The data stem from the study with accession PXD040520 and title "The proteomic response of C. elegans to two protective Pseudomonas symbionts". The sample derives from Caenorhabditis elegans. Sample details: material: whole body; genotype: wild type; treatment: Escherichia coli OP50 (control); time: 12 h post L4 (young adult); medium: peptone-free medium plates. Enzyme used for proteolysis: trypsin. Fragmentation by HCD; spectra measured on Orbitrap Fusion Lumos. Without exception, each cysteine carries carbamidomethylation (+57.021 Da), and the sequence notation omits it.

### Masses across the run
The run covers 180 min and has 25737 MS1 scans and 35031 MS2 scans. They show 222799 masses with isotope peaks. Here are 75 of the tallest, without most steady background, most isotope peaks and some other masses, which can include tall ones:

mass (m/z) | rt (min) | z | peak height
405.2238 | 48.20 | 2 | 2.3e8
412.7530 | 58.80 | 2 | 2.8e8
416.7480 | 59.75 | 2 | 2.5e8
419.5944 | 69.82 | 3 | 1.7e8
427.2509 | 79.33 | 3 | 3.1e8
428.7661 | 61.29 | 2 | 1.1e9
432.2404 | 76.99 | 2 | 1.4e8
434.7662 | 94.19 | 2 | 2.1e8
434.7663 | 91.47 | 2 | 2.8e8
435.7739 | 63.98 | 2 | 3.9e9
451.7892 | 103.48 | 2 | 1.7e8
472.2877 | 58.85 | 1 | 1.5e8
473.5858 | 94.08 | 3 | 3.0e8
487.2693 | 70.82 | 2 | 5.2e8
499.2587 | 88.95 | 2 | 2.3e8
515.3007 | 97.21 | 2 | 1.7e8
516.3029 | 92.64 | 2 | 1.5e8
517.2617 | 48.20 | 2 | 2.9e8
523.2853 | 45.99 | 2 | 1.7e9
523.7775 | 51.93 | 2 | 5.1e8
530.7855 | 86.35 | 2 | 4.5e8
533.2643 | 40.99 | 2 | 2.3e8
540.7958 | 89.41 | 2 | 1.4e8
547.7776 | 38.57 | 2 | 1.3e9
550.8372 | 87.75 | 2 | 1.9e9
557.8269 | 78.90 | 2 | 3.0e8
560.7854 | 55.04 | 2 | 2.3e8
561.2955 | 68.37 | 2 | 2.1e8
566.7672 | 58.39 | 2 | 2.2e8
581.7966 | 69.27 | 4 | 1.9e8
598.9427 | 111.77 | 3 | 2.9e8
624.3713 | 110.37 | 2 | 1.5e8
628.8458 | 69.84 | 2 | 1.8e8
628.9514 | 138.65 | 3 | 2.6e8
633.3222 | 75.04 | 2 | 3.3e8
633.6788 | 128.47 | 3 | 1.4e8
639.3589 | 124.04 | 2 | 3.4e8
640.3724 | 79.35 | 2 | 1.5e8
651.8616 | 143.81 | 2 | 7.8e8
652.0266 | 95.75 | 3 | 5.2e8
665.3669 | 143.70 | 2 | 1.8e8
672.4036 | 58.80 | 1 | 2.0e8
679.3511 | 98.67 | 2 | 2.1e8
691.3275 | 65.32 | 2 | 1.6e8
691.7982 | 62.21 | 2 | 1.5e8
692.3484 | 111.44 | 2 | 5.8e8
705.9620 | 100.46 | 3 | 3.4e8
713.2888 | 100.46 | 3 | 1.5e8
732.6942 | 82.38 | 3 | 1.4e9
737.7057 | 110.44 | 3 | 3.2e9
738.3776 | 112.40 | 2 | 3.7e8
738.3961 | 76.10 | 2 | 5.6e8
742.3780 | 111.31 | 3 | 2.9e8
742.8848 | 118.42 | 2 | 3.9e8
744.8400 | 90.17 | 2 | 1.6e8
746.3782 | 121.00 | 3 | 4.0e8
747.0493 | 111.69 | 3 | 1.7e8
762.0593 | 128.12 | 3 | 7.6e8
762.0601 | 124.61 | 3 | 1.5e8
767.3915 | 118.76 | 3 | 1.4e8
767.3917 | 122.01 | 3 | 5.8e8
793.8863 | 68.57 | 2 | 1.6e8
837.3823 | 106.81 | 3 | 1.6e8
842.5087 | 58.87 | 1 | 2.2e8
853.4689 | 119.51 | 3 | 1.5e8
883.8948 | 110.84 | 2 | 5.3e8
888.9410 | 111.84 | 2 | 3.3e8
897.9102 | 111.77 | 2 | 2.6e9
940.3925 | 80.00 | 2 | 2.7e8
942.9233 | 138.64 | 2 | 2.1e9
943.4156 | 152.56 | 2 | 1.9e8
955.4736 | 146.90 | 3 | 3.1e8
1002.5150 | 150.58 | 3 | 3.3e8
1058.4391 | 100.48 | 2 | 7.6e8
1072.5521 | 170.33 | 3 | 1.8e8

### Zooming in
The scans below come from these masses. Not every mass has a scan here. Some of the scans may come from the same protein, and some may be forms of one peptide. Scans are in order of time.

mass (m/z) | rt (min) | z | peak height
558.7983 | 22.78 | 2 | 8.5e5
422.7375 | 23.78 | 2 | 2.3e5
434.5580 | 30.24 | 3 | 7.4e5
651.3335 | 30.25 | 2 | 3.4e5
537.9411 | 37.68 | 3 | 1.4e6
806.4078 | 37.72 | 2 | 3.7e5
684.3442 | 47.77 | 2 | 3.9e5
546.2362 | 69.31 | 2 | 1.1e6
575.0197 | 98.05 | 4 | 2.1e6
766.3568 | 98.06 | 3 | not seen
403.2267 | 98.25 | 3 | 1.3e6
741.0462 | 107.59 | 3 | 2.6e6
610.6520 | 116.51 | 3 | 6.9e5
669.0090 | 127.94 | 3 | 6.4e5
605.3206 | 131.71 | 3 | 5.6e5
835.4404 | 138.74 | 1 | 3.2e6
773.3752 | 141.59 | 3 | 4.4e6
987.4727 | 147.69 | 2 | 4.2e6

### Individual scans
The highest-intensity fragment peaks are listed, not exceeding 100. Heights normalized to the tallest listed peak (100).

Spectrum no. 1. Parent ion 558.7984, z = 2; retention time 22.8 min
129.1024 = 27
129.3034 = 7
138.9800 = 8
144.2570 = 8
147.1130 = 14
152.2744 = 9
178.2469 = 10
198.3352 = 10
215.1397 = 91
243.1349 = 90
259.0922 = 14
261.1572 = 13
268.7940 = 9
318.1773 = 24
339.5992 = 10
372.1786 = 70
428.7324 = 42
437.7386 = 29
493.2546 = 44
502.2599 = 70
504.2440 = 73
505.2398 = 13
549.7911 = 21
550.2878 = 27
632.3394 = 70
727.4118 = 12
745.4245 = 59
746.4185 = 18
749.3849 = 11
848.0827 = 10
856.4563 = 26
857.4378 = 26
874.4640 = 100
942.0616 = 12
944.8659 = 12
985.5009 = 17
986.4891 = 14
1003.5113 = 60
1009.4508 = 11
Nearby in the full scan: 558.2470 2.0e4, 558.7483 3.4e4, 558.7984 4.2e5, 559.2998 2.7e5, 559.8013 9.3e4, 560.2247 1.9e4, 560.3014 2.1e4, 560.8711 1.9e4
Candidate: IEELKGEGNK
Confidence in the match: 99%
From: Co-chaperone protein daf-41 (daf-41, Q23280)
Interpreted peaks: 874.4640 -> y8 | 215.1397 -> a2 | 243.1349 -> b2 | 504.2440 -> y5 | 372.1786 -> b3 | 502.2599 -> y9 2+ | 632.3394 -> y6 | 1003.5113 -> y9 | 745.4245 -> y7 | 493.2546 -> y9-H2O 2+ | 437.7386 -> y8 2+ | 129.1024 -> y1-H2O | 550.2878 -> parent-NH3 2+ | 857.4378 -> y8-NH3 | 318.1773 -> y3 | 549.7911 -> parent-H2O 2+ | 985.5009 -> y9-H2O | 147.1130 -> y1 | 986.4891 -> y9-NH3 | 259.0922 -> int(EE) | 261.1572 -> y2 | 727.4118 -> y7-H2O

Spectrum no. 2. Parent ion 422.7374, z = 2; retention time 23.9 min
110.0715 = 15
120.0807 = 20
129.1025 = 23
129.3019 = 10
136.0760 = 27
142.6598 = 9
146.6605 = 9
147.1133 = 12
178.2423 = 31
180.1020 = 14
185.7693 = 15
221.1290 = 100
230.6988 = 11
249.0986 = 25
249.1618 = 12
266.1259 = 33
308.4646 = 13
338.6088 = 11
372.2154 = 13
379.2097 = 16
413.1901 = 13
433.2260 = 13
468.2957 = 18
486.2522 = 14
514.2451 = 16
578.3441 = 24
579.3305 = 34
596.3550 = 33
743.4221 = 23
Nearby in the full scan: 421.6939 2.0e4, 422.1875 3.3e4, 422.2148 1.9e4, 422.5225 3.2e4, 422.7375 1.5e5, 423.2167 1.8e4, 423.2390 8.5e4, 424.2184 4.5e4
Candidate: TFQHIAK
Confidence in the match: 99%
From: Acyl-coenzyme A oxidase acox-1.1 (acox-1.1, O62140)
Interpreted peaks: 221.1290 -> a2 | 579.3305 -> y5-NH3 | 596.3550 -> y5 | 266.1259 -> int(QH) | 743.4221 -> y6 | 129.1025 -> y1-H2O | 120.0807 -> immonium F | 468.2957 -> y4 | 514.2451 -> b4 | 379.2097 -> int(QHI) | 110.0715 -> immonium H | 486.2522 -> a4 | 372.2154 -> y6 2+ | 147.1133 -> y1

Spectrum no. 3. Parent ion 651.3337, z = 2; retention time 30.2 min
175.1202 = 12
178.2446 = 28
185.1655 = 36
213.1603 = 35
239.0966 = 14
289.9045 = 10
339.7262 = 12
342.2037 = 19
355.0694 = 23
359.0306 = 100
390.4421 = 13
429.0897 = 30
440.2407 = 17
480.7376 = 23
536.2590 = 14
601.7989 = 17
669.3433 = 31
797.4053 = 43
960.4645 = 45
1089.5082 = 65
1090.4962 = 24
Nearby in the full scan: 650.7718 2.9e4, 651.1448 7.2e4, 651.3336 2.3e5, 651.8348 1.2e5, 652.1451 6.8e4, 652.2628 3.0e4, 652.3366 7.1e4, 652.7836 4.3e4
Candidate: VLEYQTQQHR
Confidence in the match: 99%
From: Acyl-coenzyme A oxidase acox-1.1 (acox-1.1, O62140)
Interpreted peaks: 1089.5082 -> y8 | 960.4645 -> y7 | 797.4053 -> y6 | 185.1655 -> a2 | 213.1603 -> b2 | 669.3433 -> y5 | 480.7376 -> y7 2+ | 342.2037 -> b3 | 440.2407 -> y3 | 601.7989 -> y9 2+ | 536.2590 -> y8-H2O 2+ | 175.1202 -> y1

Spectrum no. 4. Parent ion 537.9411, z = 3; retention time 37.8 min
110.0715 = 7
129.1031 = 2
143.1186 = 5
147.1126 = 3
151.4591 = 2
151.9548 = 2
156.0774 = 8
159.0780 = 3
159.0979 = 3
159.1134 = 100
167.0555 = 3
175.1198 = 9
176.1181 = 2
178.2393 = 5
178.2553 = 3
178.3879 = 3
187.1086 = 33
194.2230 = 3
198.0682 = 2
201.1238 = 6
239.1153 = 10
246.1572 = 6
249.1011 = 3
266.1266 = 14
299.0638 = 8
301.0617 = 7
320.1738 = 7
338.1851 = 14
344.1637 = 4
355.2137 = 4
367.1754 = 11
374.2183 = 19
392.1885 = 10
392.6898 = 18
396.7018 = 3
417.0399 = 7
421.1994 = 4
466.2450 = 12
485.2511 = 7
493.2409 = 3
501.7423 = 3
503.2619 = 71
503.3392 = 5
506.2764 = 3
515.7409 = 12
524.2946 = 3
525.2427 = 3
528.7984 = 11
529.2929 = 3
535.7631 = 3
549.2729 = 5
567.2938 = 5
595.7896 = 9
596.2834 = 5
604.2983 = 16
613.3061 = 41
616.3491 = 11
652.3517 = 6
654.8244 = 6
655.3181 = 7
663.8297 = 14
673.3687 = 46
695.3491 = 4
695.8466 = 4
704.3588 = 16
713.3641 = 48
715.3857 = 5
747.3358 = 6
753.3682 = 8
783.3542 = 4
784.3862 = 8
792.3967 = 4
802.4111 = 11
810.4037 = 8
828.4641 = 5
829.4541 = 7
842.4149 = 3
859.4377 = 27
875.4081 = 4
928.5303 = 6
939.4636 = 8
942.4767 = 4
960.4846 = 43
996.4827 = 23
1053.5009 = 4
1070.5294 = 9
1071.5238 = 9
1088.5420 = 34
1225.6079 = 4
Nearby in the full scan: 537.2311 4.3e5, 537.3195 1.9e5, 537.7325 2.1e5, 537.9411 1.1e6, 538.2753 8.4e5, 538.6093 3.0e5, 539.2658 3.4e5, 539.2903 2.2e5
Candidate: SVVTHQTGEGIEQAR
Confidence in the match: 99%
From: Acyl-coenzyme A oxidase acox-1.1 (acox-1.1, O62140) (or a close relative)
Interpreted peaks: 159.1134 -> a2 | 503.2619 -> y4 | 713.3641 -> y13 2+ | 673.3687 -> y6 | 960.4846 -> y9 | 613.3061 -> y11 2+ | 1088.5420 -> y10 | 187.1086 -> b2 | 859.4377 -> y8 | 996.4827 -> b10 | 374.2183 -> y3 | 704.3588 -> y13-H2O 2+ | 604.2983 -> y11-H2O 2+ | 663.8297 -> y12 2+ | 266.1266 -> int(HQ) | 338.1851 -> int(VTH) | 466.2450 -> int(VTHQ) | 802.4111 -> y7 | 367.1754 -> int(THQ) | 616.3491 -> y5 | 239.1153 -> int(TH) | 1071.5238 -> y10-NH3 | 1070.5294 -> y10-H2O | 175.1198 -> y1 | 939.4636 -> b9 | 655.3181 -> y12-NH3 2+ | 110.0715 -> immonium H | 485.2511 -> y4-H2O | 320.1738 -> int(VTH-H2O) | 652.3517 -> b6 | 246.1572 -> y2 | 201.1238 -> int(VT) | 654.8244 -> y12-H2O 2+ | 792.3967 -> b8-H2O | 1225.6079 -> y11 | 942.4767 -> y9-H2O | 506.2764 -> b5-H2O | 842.4149 -> y8-NH3 | 524.2946 -> b5 | 535.7631 -> y10-H2O 2+ | 396.7018 -> b8-H2O 2+ | 159.0780 -> int(TG)

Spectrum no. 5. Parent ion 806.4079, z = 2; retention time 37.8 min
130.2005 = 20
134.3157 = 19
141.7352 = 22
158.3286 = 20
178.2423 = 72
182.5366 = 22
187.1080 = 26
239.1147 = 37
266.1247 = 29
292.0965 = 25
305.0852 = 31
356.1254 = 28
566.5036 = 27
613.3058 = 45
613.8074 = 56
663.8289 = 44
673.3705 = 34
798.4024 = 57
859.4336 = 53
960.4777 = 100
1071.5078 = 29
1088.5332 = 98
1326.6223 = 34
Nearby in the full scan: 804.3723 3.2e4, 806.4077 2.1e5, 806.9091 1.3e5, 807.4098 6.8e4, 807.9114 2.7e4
Same neutral mass as scan 4, in a different charge state and at about the same time. Shared peaks include scan 4's b2, y6, y8, y9, y10, y11 2+ and y12 2+.
Candidate: SVVTHQTGEGIEQAR
Confidence in the match: 99%
From: Acyl-coenzyme A oxidase acox-1.1 (acox-1.1, O62140) (or a close relative)
Interpreted peaks: 960.4777 -> y9 | 1088.5332 -> y10 | 613.8074 -> y11 2+ iso1 | 859.4336 -> y8 | 613.3058 -> y11 2+ | 663.8289 -> y12 2+ | 239.1147 -> int(TH) | 673.3705 -> y6 | 1326.6223 -> y12 | 1071.5078 -> y10-NH3 | 266.1247 -> int(HQ) | 187.1080 -> b2

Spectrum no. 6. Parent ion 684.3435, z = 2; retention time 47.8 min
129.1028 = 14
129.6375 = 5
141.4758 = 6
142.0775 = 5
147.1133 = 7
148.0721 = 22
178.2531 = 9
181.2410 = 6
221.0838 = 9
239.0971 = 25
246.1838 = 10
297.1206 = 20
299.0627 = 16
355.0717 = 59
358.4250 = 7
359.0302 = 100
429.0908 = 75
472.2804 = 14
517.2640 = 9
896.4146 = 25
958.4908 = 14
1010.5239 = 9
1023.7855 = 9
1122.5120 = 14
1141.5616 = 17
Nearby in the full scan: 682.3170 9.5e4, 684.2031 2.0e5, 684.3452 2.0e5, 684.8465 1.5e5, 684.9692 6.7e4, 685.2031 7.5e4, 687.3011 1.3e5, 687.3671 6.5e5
Candidate: [-17.0265]-QGQIDKNEPEVK
Confidence in the match: 90%
From: Acyl-coenzyme A oxidase acox-1.1 (acox-1.1, O62140)
Interpreted peaks: 896.4146 -> b8 | 297.1206 -> b3 | 129.1028 -> y1-H2O | 1122.5120 -> b10 | 472.2804 -> y4 | 958.4908 -> y8 | 246.1838 -> y2 | 147.1133 -> y1

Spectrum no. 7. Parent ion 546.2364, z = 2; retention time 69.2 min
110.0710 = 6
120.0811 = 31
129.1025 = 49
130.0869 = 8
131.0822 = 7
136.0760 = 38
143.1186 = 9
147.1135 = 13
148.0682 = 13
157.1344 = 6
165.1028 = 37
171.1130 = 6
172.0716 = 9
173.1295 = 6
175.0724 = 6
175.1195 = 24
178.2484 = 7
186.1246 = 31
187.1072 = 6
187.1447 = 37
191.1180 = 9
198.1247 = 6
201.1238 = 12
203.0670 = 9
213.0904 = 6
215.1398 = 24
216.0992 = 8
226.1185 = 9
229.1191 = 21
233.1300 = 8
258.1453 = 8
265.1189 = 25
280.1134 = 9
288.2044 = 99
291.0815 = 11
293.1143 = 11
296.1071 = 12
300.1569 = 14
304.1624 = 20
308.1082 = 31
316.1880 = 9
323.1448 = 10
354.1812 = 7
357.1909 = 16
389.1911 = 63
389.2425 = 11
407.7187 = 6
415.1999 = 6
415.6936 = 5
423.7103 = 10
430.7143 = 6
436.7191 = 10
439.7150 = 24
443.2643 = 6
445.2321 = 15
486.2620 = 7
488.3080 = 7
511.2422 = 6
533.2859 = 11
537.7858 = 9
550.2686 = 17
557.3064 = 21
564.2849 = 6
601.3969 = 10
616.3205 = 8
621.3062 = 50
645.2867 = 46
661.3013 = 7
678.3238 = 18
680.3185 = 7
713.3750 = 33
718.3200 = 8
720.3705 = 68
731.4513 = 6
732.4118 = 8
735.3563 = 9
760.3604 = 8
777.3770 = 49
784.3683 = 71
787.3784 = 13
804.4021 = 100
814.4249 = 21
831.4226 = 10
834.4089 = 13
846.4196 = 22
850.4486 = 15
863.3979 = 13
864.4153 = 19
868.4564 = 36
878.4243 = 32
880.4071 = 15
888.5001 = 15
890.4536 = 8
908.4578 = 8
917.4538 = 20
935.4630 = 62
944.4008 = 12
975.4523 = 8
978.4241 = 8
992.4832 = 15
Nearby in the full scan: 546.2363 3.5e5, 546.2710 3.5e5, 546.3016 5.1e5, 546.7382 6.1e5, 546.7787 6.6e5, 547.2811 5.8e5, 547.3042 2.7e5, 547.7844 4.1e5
Candidate: FCYAIM[+15.9949]DR
Confidence in the match: 99%
From: Proteasome subunit beta type-2 (pbs-4, P91477)
Interpreted peaks: 784.3683 -> y6 | 720.3705 -> y6-CH4SO | 621.3062 -> y5 | 136.0760 -> immonium Y | 308.1082 -> b2 | 120.0811 -> immonium F | 175.1195 -> y1 | 557.3064 -> y5-CH4SO | 550.2686 -> y4 | 880.4071 -> y7-CH4SO | 944.4008 -> y7 | 280.1134 -> a2

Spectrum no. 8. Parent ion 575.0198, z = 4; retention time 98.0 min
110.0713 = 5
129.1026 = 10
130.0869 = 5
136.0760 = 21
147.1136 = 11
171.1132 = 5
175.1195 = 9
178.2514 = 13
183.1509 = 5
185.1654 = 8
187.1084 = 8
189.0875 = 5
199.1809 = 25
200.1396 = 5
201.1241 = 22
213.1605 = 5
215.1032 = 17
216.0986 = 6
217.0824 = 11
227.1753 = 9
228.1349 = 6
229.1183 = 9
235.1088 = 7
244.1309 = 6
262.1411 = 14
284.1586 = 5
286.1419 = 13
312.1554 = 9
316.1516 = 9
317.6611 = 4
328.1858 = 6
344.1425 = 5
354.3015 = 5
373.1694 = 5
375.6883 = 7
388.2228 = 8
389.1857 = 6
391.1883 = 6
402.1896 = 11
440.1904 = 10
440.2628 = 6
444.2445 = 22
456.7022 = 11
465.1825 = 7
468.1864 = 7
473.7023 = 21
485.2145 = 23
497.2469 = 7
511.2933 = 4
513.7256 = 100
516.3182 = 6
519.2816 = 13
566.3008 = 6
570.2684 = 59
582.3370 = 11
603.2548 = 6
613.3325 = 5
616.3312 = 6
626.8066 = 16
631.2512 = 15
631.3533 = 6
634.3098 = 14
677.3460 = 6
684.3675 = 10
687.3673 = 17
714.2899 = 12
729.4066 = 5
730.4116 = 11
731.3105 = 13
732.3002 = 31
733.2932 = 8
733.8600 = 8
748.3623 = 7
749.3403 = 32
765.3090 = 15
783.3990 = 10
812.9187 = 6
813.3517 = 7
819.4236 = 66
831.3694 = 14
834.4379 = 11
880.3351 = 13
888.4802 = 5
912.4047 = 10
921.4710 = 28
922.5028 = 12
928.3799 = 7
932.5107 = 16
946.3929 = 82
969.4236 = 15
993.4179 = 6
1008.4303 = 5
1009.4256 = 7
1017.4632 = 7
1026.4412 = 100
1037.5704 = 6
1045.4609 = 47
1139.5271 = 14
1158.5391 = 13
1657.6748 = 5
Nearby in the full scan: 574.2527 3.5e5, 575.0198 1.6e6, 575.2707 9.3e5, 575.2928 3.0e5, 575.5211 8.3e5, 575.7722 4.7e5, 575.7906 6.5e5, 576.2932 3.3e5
Candidate: SQDHYTVDVLIGGYDDKEDK
Confidence in the match: 99%
From: Proteasome subunit beta type-2 (pbs-4, P91477)
Interpreted peaks: 513.7256 -> y9 2+ | 1026.4412 -> y9 | 946.3929 -> b8 | 570.2684 -> y10 2+ | 1045.4609 -> b9 | 749.3403 -> y6 | 732.3002 -> b6 | 199.1809 -> int(LI-CO) | 485.2145 -> y8 2+ | 201.1241 -> int(TV) | 473.7023 -> b8 2+ | 136.0760 -> immonium Y | 215.1032 -> int(VD) | 626.8066 -> y11 2+ | 969.4236 -> y8 | 631.2512 -> b5 | 1139.5271 -> y10 | 831.3694 -> b7 | 262.1411 -> y2 | 634.3098 -> y5 | 519.2816 -> y4 | 1158.5391 -> b10 | 714.2899 -> b6-H2O | 147.1136 -> y1 | 456.7022 -> y7 2+ | 783.3990 -> y14 2+ | 129.1026 -> y1-H2O | 440.1904 -> a4 | 912.4047 -> y7 | 316.1516 -> int(TVD) | 227.1753 -> int(LI) | 185.1654 -> int(VL-CO) | 733.8600 -> y13 2+ | 187.1084 -> int(VD-CO) | 468.1864 -> b4 | 813.3517 -> b7-H2O | 465.1825 -> b8-NH3 2+ | 928.3799 -> b8-H2O | 1009.4256 -> y9-NH3 | 1017.4632 -> a9 | 228.1349 -> int(IGG) | 216.0986 -> b2 | 391.1883 -> y3 | 603.2548 -> a5 | 244.1309 -> y2-H2O | 1008.4303 -> y9-H2O | 213.1605 -> int(VL) | 110.0713 -> immonium H | 373.1694 -> y3-H2O | 130.0869 -> y1-NH3 | 171.1132 -> int(IG) | 317.6611 -> y5 2+

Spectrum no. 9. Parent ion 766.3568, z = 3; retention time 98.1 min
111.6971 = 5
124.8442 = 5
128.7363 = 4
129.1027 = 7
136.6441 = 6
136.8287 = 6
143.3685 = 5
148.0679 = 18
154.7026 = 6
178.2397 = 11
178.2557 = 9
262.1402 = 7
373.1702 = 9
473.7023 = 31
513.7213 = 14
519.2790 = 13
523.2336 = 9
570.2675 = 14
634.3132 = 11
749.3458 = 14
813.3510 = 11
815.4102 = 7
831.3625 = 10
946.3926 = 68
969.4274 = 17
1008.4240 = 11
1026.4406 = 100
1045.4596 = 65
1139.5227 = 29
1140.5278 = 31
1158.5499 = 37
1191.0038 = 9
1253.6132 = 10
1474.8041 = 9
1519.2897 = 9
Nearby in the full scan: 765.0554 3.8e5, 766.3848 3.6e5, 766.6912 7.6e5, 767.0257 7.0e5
The same neutral mass as scan 8, at another charge and at about the same time. The peaks in common include that scan's y4, y5, y6, y8, y9, y9 2+, y10 and y10 2+.
Candidate: SQDHYTVDVLIGGYDDKEDK
Confidence in the match: 99%
From: Proteasome subunit beta type-2 (pbs-4, P91477)
Interpreted peaks: 1026.4406 -> y9 | 946.3926 -> b8 | 1045.4596 -> b9 | 1158.5499 -> b10 | 1140.5278 -> b10-H2O | 473.7023 -> b8 2+ | 1139.5227 -> y10 | 969.4274 -> y8 | 749.3458 -> y6 | 570.2675 -> y10 2+ | 513.7213 -> y9 2+ | 519.2790 -> y4 | 634.3132 -> y5 | 1008.4240 -> y9-H2O | 813.3510 -> b7-H2O | 831.3625 -> b7 | 1253.6132 -> b11-H2O | 523.2336 -> b9 2+ | 373.1702 -> y3-H2O | 262.1402 -> y2 | 129.1027 -> y1-H2O

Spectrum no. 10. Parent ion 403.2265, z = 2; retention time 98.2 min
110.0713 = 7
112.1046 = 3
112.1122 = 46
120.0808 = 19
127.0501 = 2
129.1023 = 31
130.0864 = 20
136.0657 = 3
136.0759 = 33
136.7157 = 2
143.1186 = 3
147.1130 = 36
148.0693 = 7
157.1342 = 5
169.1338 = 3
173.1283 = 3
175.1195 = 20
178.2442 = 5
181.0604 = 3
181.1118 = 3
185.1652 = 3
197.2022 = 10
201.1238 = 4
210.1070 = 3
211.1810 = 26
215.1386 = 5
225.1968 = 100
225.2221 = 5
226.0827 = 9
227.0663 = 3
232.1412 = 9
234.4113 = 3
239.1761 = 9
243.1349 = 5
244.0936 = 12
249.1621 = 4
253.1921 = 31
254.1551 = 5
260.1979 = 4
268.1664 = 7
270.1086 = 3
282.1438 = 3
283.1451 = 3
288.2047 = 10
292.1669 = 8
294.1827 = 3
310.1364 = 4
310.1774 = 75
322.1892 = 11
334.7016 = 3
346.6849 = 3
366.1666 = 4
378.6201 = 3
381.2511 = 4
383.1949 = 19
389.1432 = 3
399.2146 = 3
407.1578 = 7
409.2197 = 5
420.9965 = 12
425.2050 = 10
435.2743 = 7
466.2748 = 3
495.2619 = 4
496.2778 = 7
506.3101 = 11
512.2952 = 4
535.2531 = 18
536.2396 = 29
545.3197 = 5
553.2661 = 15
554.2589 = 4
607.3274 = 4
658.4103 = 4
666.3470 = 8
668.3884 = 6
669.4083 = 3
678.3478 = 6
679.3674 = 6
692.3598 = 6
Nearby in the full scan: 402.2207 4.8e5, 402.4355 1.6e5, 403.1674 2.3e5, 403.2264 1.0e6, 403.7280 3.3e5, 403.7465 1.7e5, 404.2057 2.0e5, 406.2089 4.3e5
Candidate: no peptide assigned

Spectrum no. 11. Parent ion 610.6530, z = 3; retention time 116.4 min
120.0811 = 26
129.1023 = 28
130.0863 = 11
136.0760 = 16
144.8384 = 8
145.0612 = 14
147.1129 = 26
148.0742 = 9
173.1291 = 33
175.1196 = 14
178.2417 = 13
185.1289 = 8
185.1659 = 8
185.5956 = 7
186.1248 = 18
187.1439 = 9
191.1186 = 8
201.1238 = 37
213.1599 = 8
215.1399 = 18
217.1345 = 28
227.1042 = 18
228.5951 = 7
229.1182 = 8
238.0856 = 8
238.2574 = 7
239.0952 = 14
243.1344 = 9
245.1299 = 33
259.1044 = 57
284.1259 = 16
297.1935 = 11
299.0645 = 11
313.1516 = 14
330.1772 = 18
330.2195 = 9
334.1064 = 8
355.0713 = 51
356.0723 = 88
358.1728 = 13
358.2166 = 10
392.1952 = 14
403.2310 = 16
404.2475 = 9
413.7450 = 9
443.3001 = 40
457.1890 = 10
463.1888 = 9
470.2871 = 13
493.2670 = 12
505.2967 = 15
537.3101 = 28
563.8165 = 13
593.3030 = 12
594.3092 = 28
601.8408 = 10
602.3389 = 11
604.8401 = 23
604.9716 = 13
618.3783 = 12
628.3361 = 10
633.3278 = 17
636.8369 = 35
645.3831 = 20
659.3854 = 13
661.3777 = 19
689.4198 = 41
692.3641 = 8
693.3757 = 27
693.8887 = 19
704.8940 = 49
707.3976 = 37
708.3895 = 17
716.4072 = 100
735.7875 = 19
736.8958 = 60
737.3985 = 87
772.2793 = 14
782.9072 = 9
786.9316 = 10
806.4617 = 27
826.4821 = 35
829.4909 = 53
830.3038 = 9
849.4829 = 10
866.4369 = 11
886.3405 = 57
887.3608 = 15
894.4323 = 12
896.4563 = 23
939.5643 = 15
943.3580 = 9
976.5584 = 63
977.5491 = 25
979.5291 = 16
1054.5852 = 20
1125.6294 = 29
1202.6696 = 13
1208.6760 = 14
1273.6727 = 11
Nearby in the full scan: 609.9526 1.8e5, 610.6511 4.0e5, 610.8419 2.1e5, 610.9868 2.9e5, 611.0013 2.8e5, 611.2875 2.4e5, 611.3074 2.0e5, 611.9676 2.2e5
Candidate: SGNVSLM[+15.9949]ADLHALTSGLK
Confidence in the match: 99%
From: Acyl-coenzyme A oxidase acox-1.1 (acox-1.1, O62140)
Interpreted peaks: 737.3985 -> y14 2+ iso1 | 736.8958 -> y14 2+ | 259.1044 -> b3 | 704.8940 -> y14-CH4SO 2+ | 689.4198 -> y7 | 636.8369 -> y12 2+ | 826.4821 -> y8 | 1125.6294 -> y11 | 129.1023 -> y1-H2O | 693.3757 -> y13 2+ | 147.1129 -> y1 | 604.8401 -> y12-CH4SO 2+ | 1054.5852 -> y10 | 661.3777 -> y13-CH4SO 2+ | 330.1772 -> a4 | 939.5643 -> y9 | 505.2967 -> y5 | 145.0612 -> b2 | 470.2871 -> y9 2+ | 604.9716 -> parent-NH3 3+ | 358.1728 -> b4 | 618.3783 -> y6 | 130.0863 -> y1-NH3 | 413.7450 -> y8 2+ | 404.2475 -> y4 | 334.1064 -> int(M[+15.9949]AD)
Probable co-eluting peptide: TVVDVNPGEIVITTTGSK, 3+, precursor 610.67. Ions: 201.1238 -> b2 | 594.3092 -> y6 | 628.3361 -> b6 | 707.3976 -> y7 | 806.4617 -> y8 | 1202.6696 -> y12

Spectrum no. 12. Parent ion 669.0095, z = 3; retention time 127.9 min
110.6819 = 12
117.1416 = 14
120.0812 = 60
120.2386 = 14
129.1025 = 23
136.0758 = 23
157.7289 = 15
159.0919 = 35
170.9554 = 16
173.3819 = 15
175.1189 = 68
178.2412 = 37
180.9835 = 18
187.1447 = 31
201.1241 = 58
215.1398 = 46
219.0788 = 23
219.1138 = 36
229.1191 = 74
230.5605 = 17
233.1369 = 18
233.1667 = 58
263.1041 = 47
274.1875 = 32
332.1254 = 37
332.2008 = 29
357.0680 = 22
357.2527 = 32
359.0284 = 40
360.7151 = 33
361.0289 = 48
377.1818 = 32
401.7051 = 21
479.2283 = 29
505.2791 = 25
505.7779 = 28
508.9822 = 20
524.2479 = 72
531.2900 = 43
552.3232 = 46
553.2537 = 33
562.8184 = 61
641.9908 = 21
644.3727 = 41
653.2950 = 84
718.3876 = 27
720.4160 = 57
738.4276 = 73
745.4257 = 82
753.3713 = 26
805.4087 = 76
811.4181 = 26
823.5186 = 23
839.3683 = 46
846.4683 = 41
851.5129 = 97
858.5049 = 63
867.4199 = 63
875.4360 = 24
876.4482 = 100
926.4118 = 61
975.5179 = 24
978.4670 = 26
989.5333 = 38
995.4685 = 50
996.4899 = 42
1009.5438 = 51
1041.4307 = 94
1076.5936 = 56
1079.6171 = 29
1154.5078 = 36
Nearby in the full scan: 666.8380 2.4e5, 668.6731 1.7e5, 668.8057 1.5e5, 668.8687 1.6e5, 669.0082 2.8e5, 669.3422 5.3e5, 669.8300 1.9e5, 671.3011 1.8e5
Candidate: IRPNAVSLLDSWEFSDR
Confidence in the match: 99%
From: Acyl-coenzyme A oxidase acox-1.1 (acox-1.1, O62140)
Interpreted peaks: 851.5129 -> b8 | 1041.4307 -> y8 | 653.2950 -> y5 | 738.4276 -> b7 | 524.2479 -> y4 | 175.1189 -> y1 | 926.4118 -> y7 | 120.0812 -> immonium F | 720.4160 -> b7-H2O | 552.3232 -> b5 | 839.3683 -> y6 | 1154.5078 -> y9 | 159.0919 -> immonium W | 360.7151 -> b7-H2O 2+ | 377.1818 -> y3 | 1079.6171 -> b10 | 823.5186 -> a8

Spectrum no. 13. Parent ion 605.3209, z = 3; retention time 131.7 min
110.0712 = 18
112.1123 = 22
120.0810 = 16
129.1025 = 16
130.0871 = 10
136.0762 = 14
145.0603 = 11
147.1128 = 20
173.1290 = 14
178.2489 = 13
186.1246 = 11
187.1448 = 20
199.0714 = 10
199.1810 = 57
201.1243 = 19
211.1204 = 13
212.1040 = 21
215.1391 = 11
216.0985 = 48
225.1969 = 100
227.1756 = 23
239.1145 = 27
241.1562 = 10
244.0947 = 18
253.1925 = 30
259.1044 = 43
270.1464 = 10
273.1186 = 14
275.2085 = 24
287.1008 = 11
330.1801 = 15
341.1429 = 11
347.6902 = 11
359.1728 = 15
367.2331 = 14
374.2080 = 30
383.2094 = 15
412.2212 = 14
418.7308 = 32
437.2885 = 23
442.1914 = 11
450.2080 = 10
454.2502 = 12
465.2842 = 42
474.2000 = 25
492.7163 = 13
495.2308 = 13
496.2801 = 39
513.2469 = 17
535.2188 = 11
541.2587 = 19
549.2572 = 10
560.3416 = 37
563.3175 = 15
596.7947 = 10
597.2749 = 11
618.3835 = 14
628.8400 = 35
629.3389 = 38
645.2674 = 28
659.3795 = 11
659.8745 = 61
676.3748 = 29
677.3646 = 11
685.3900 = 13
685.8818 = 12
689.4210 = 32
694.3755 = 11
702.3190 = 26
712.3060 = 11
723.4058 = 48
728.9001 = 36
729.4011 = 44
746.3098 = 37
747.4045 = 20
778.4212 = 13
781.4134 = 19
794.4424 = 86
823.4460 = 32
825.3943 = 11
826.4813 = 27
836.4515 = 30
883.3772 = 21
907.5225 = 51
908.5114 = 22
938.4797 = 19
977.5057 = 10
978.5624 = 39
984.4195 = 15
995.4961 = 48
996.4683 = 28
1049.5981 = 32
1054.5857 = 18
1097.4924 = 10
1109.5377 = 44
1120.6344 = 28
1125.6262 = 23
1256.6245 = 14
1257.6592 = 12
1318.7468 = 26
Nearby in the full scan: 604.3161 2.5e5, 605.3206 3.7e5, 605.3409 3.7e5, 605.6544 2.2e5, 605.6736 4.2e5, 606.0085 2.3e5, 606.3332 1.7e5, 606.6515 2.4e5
Relative to scan 11, this peptide measures about 16.00 Da lighter. Recurring here: that scan's b2, b3, y1, y6, y7, y8, y10 and y11. Shifted by that mass, divided by the ion's charge: scan 11's y12 2+ to 628.8400, y13 2+ to 685.3900, y14 2+ to 728.9001.
Candidate: SGNVSLMADLHALTSGLK
Confidence in the match: 99%
From: Acyl-coenzyme A oxidase acox-1.1 (acox-1.1, O62140)
Interpreted peaks: 729.4011 -> y14 2+ iso1 | 259.1044 -> b3 | 629.3389 -> y12 2+ iso1 | 728.9001 -> y14 2+ | 628.8400 -> y12 2+ | 689.4210 -> y7 | 676.3748 -> y13-H2O 2+ | 826.4813 -> y8 | 1125.6262 -> y11 | 147.1128 -> y1 | 541.2587 -> b6-NH3 | 110.0712 -> immonium H | 1054.5857 -> y10 | 129.1025 -> y1-H2O | 563.3175 -> y11 2+ | 618.3835 -> y6 | 778.4212 -> y15 2+ | 685.3900 -> y13 2+ | 145.0603 -> b2 | 341.1429 -> b4-NH3 | 130.0871 -> y1-NH3

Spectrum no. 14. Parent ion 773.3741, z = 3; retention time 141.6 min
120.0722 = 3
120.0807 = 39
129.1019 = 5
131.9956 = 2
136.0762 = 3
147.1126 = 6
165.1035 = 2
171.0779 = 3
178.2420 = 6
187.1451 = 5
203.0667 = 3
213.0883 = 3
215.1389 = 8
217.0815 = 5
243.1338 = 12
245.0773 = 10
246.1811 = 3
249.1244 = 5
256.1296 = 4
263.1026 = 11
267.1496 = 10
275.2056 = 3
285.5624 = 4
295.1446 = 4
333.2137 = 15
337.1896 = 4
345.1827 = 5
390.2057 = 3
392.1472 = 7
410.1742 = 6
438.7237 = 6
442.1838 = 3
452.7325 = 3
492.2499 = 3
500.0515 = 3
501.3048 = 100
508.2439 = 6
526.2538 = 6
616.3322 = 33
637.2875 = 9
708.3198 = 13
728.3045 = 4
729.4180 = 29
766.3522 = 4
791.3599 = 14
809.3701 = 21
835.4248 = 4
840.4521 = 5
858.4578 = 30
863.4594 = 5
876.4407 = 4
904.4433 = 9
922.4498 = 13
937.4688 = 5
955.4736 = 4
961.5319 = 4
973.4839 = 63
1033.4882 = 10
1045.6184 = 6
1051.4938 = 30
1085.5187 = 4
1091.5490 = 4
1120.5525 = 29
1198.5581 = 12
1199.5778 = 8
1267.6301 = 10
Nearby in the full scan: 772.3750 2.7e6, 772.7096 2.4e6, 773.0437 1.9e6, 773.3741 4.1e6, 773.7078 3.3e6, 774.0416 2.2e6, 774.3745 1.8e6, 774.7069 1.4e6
Candidate: TDKYEATLEFFDEIDPASVK
Confidence in the match: 99%
From: Co-chaperone protein daf-41 (daf-41, Q23280)
Interpreted peaks: 501.3048 -> y5 | 973.4839 -> y9 | 120.0807 -> immonium F | 616.3322 -> y6 | 1051.4938 -> b9 | 858.4578 -> y8 | 1120.5525 -> y10 | 729.4180 -> y7 | 809.3701 -> b7 | 333.2137 -> y3 | 791.3599 -> b7-H2O | 922.4498 -> b8 | 708.3198 -> b6 | 243.1338 -> int(LE) | 1198.5581 -> b10 | 263.1026 -> int(FD) | 1033.4882 -> b9-H2O | 1267.6301 -> y11 | 267.1496 -> int(FF-CO) | 245.0773 -> int(DE) | 904.4433 -> b8-H2O | 637.2875 -> b5 | 215.1389 -> int(TL) | 392.1472 -> int(FDE) | 526.2538 -> b9 2+ | 147.1126 -> y1 | 410.1742 -> int(FFD) | 508.2439 -> b4 | 129.1019 -> y1-H2O | 840.4521 -> y8-H2O | 345.1827 -> b3 | 217.0815 -> b2 | 187.1451 -> int(TL-CO) | 256.1296 -> int(PAS) | 955.4736 -> y9-H2O | 295.1446 -> int(FF) | 136.0762 -> immonium Y | 452.7325 -> b8-H2O 2+ | 390.2057 -> int(LEF) | 246.1811 -> y2 | 213.0883 -> int(DP)

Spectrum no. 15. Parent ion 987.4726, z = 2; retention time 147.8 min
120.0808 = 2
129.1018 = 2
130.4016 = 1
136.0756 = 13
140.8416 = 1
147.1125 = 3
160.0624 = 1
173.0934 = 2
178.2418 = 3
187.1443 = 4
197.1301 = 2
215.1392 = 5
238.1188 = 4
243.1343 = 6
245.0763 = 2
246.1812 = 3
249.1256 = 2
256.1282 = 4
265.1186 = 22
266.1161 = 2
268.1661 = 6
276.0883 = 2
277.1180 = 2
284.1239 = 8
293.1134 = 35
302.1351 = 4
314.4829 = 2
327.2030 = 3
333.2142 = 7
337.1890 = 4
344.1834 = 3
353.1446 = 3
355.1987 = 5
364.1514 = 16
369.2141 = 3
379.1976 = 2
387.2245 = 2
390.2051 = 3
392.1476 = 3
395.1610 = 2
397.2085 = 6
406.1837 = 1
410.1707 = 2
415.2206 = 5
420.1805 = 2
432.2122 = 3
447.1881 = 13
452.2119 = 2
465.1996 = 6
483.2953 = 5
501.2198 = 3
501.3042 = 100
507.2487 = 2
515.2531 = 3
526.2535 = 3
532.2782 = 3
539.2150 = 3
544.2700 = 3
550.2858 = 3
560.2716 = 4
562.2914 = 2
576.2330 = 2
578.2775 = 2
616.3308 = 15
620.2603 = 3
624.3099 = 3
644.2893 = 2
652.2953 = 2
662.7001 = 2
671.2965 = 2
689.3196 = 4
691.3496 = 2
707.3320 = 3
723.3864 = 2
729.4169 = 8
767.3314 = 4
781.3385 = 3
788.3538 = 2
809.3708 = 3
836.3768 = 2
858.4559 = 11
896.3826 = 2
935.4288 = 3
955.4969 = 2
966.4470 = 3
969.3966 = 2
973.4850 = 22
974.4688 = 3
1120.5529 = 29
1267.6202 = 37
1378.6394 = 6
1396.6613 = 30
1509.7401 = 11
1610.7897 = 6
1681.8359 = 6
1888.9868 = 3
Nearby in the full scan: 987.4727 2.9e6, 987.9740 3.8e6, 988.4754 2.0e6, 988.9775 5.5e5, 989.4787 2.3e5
Against scan 14, this peptide measures about 344.17 Da lighter. Recurring here: scan 14's y3, y5, y6, y7, y8, y9, y10 and y11. Moved by the same mass: that scan's b5 to 293.1134 (b2 here), b6 to 364.1514 (b3 here), b7 to 465.1996 (b4 here), b8 to 578.2775 (b5 here), b9 to 707.3320 (b6 here).
Candidate: YEATLEFFDEIDPASVK
Confidence in the match: 99%
From: Co-chaperone protein daf-41 (daf-41, Q23280)
Interpreted peaks: 501.3042 -> y5 | 1267.6202 -> y11 | 293.1134 -> b2 | 1396.6613 -> y12 | 1120.5529 -> y10 | 973.4850 -> y9 | 265.1186 -> a2 | 364.1514 -> b3 | 616.3308 -> y6 | 447.1881 -> b4-H2O | 136.0756 -> immonium Y | 1509.7401 -> y13 | 858.4559 -> y8 | 729.4169 -> y7 | 284.1239 -> int(DPA) | 333.2142 -> y3 | 1681.8359 -> y15 | 465.1996 -> b4 | 1610.7897 -> y14 | 243.1343 -> int(LE) | 1378.6394 -> y12-H2O | 397.2085 -> int(IDPA) | 483.2953 -> y5-H2O | 355.1987 -> int(PASV) | 215.1392 -> int(TL) | 415.2206 -> int(EATL) | 238.1188 -> int(PAS-H2O) | 560.2716 -> b5-H2O | 187.1443 -> int(TL-CO) | 256.1282 -> int(PAS) | 689.3196 -> b6-H2O | 302.1351 -> int(EAT) | 707.3320 -> b6 | 147.1125 -> y1 | 539.2150 -> int(EFFD) | 344.1834 -> int(TLE) | 392.1476 -> int(FDE) | 550.2858 -> a5 | 390.2051 -> int(LEF) | 246.1812 -> y2 | 836.3768 -> b7-H2O | 578.2775 -> b5 | 387.2245 -> y4-NH3 | 197.1301 -> int(TL-H2O) | 277.1180 -> int(EF) | 173.0934 -> int(AT) | 120.0808 -> immonium F | 410.1707 -> int(FFD) | 249.1256 -> int(EF-CO) | 245.0763 -> int(DE) | 129.1018 -> y1-H2O

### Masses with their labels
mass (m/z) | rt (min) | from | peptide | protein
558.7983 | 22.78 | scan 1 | IEELKGEGNK | daf-41
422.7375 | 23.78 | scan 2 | TFQHIAK | acox-1.1
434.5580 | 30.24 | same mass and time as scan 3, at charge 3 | VLEYQTQQHR | acox-1.1
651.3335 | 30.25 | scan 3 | VLEYQTQQHR | acox-1.1
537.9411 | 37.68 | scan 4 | SVVTHQTGEGIEQAR | acox-1.1 (or a close relative)
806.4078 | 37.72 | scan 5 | SVVTHQTGEGIEQAR | acox-1.1 (or a close relative)
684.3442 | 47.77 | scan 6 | [-17.0265]-QGQIDKNEPEVK | acox-1.1
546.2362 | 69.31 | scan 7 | FCYAIM[+15.9949]DR | pbs-4
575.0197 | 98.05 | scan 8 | SQDHYTVDVLIGGYDDKEDK | pbs-4
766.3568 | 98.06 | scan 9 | SQDHYTVDVLIGGYDDKEDK | pbs-4
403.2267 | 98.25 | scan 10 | unknown | -
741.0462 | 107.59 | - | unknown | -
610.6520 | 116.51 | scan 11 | SGNVSLM[+15.9949]ADLHALTSGLK | acox-1.1
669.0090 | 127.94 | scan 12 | IRPNAVSLLDSWEFSDR | acox-1.1
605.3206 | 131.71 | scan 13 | SGNVSLMADLHALTSGLK | acox-1.1
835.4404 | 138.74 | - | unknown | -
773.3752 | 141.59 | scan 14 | TDKYEATLEFFDEIDPASVK | daf-41
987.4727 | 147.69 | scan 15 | YEATLEFFDEIDPASVK | daf-41

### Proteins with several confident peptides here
- Scans 1, 14 and 15: 3 peptides of Co-chaperone protein daf-41 (daf-41, Q23280). These scans cover residues 27-36 and 45-64 of its 175 residues.
- Scans 2, 3, 4, 5, 6, 11, 12 and 13: 6 peptides of Acyl-coenzyme A oxidase acox-1.1 (acox-1.1, O62140). These scans cover residues 322-343, 374-406, 494-500 and 607-623 of its 674 residues. 1 of the peptides could also come from a close relative.
- Scans 7, 8 and 9: 2 peptides of Proteasome subunit beta type-2 (pbs-4, P91477). These scans cover residues 95-114 and 141-148 of its 199 residues.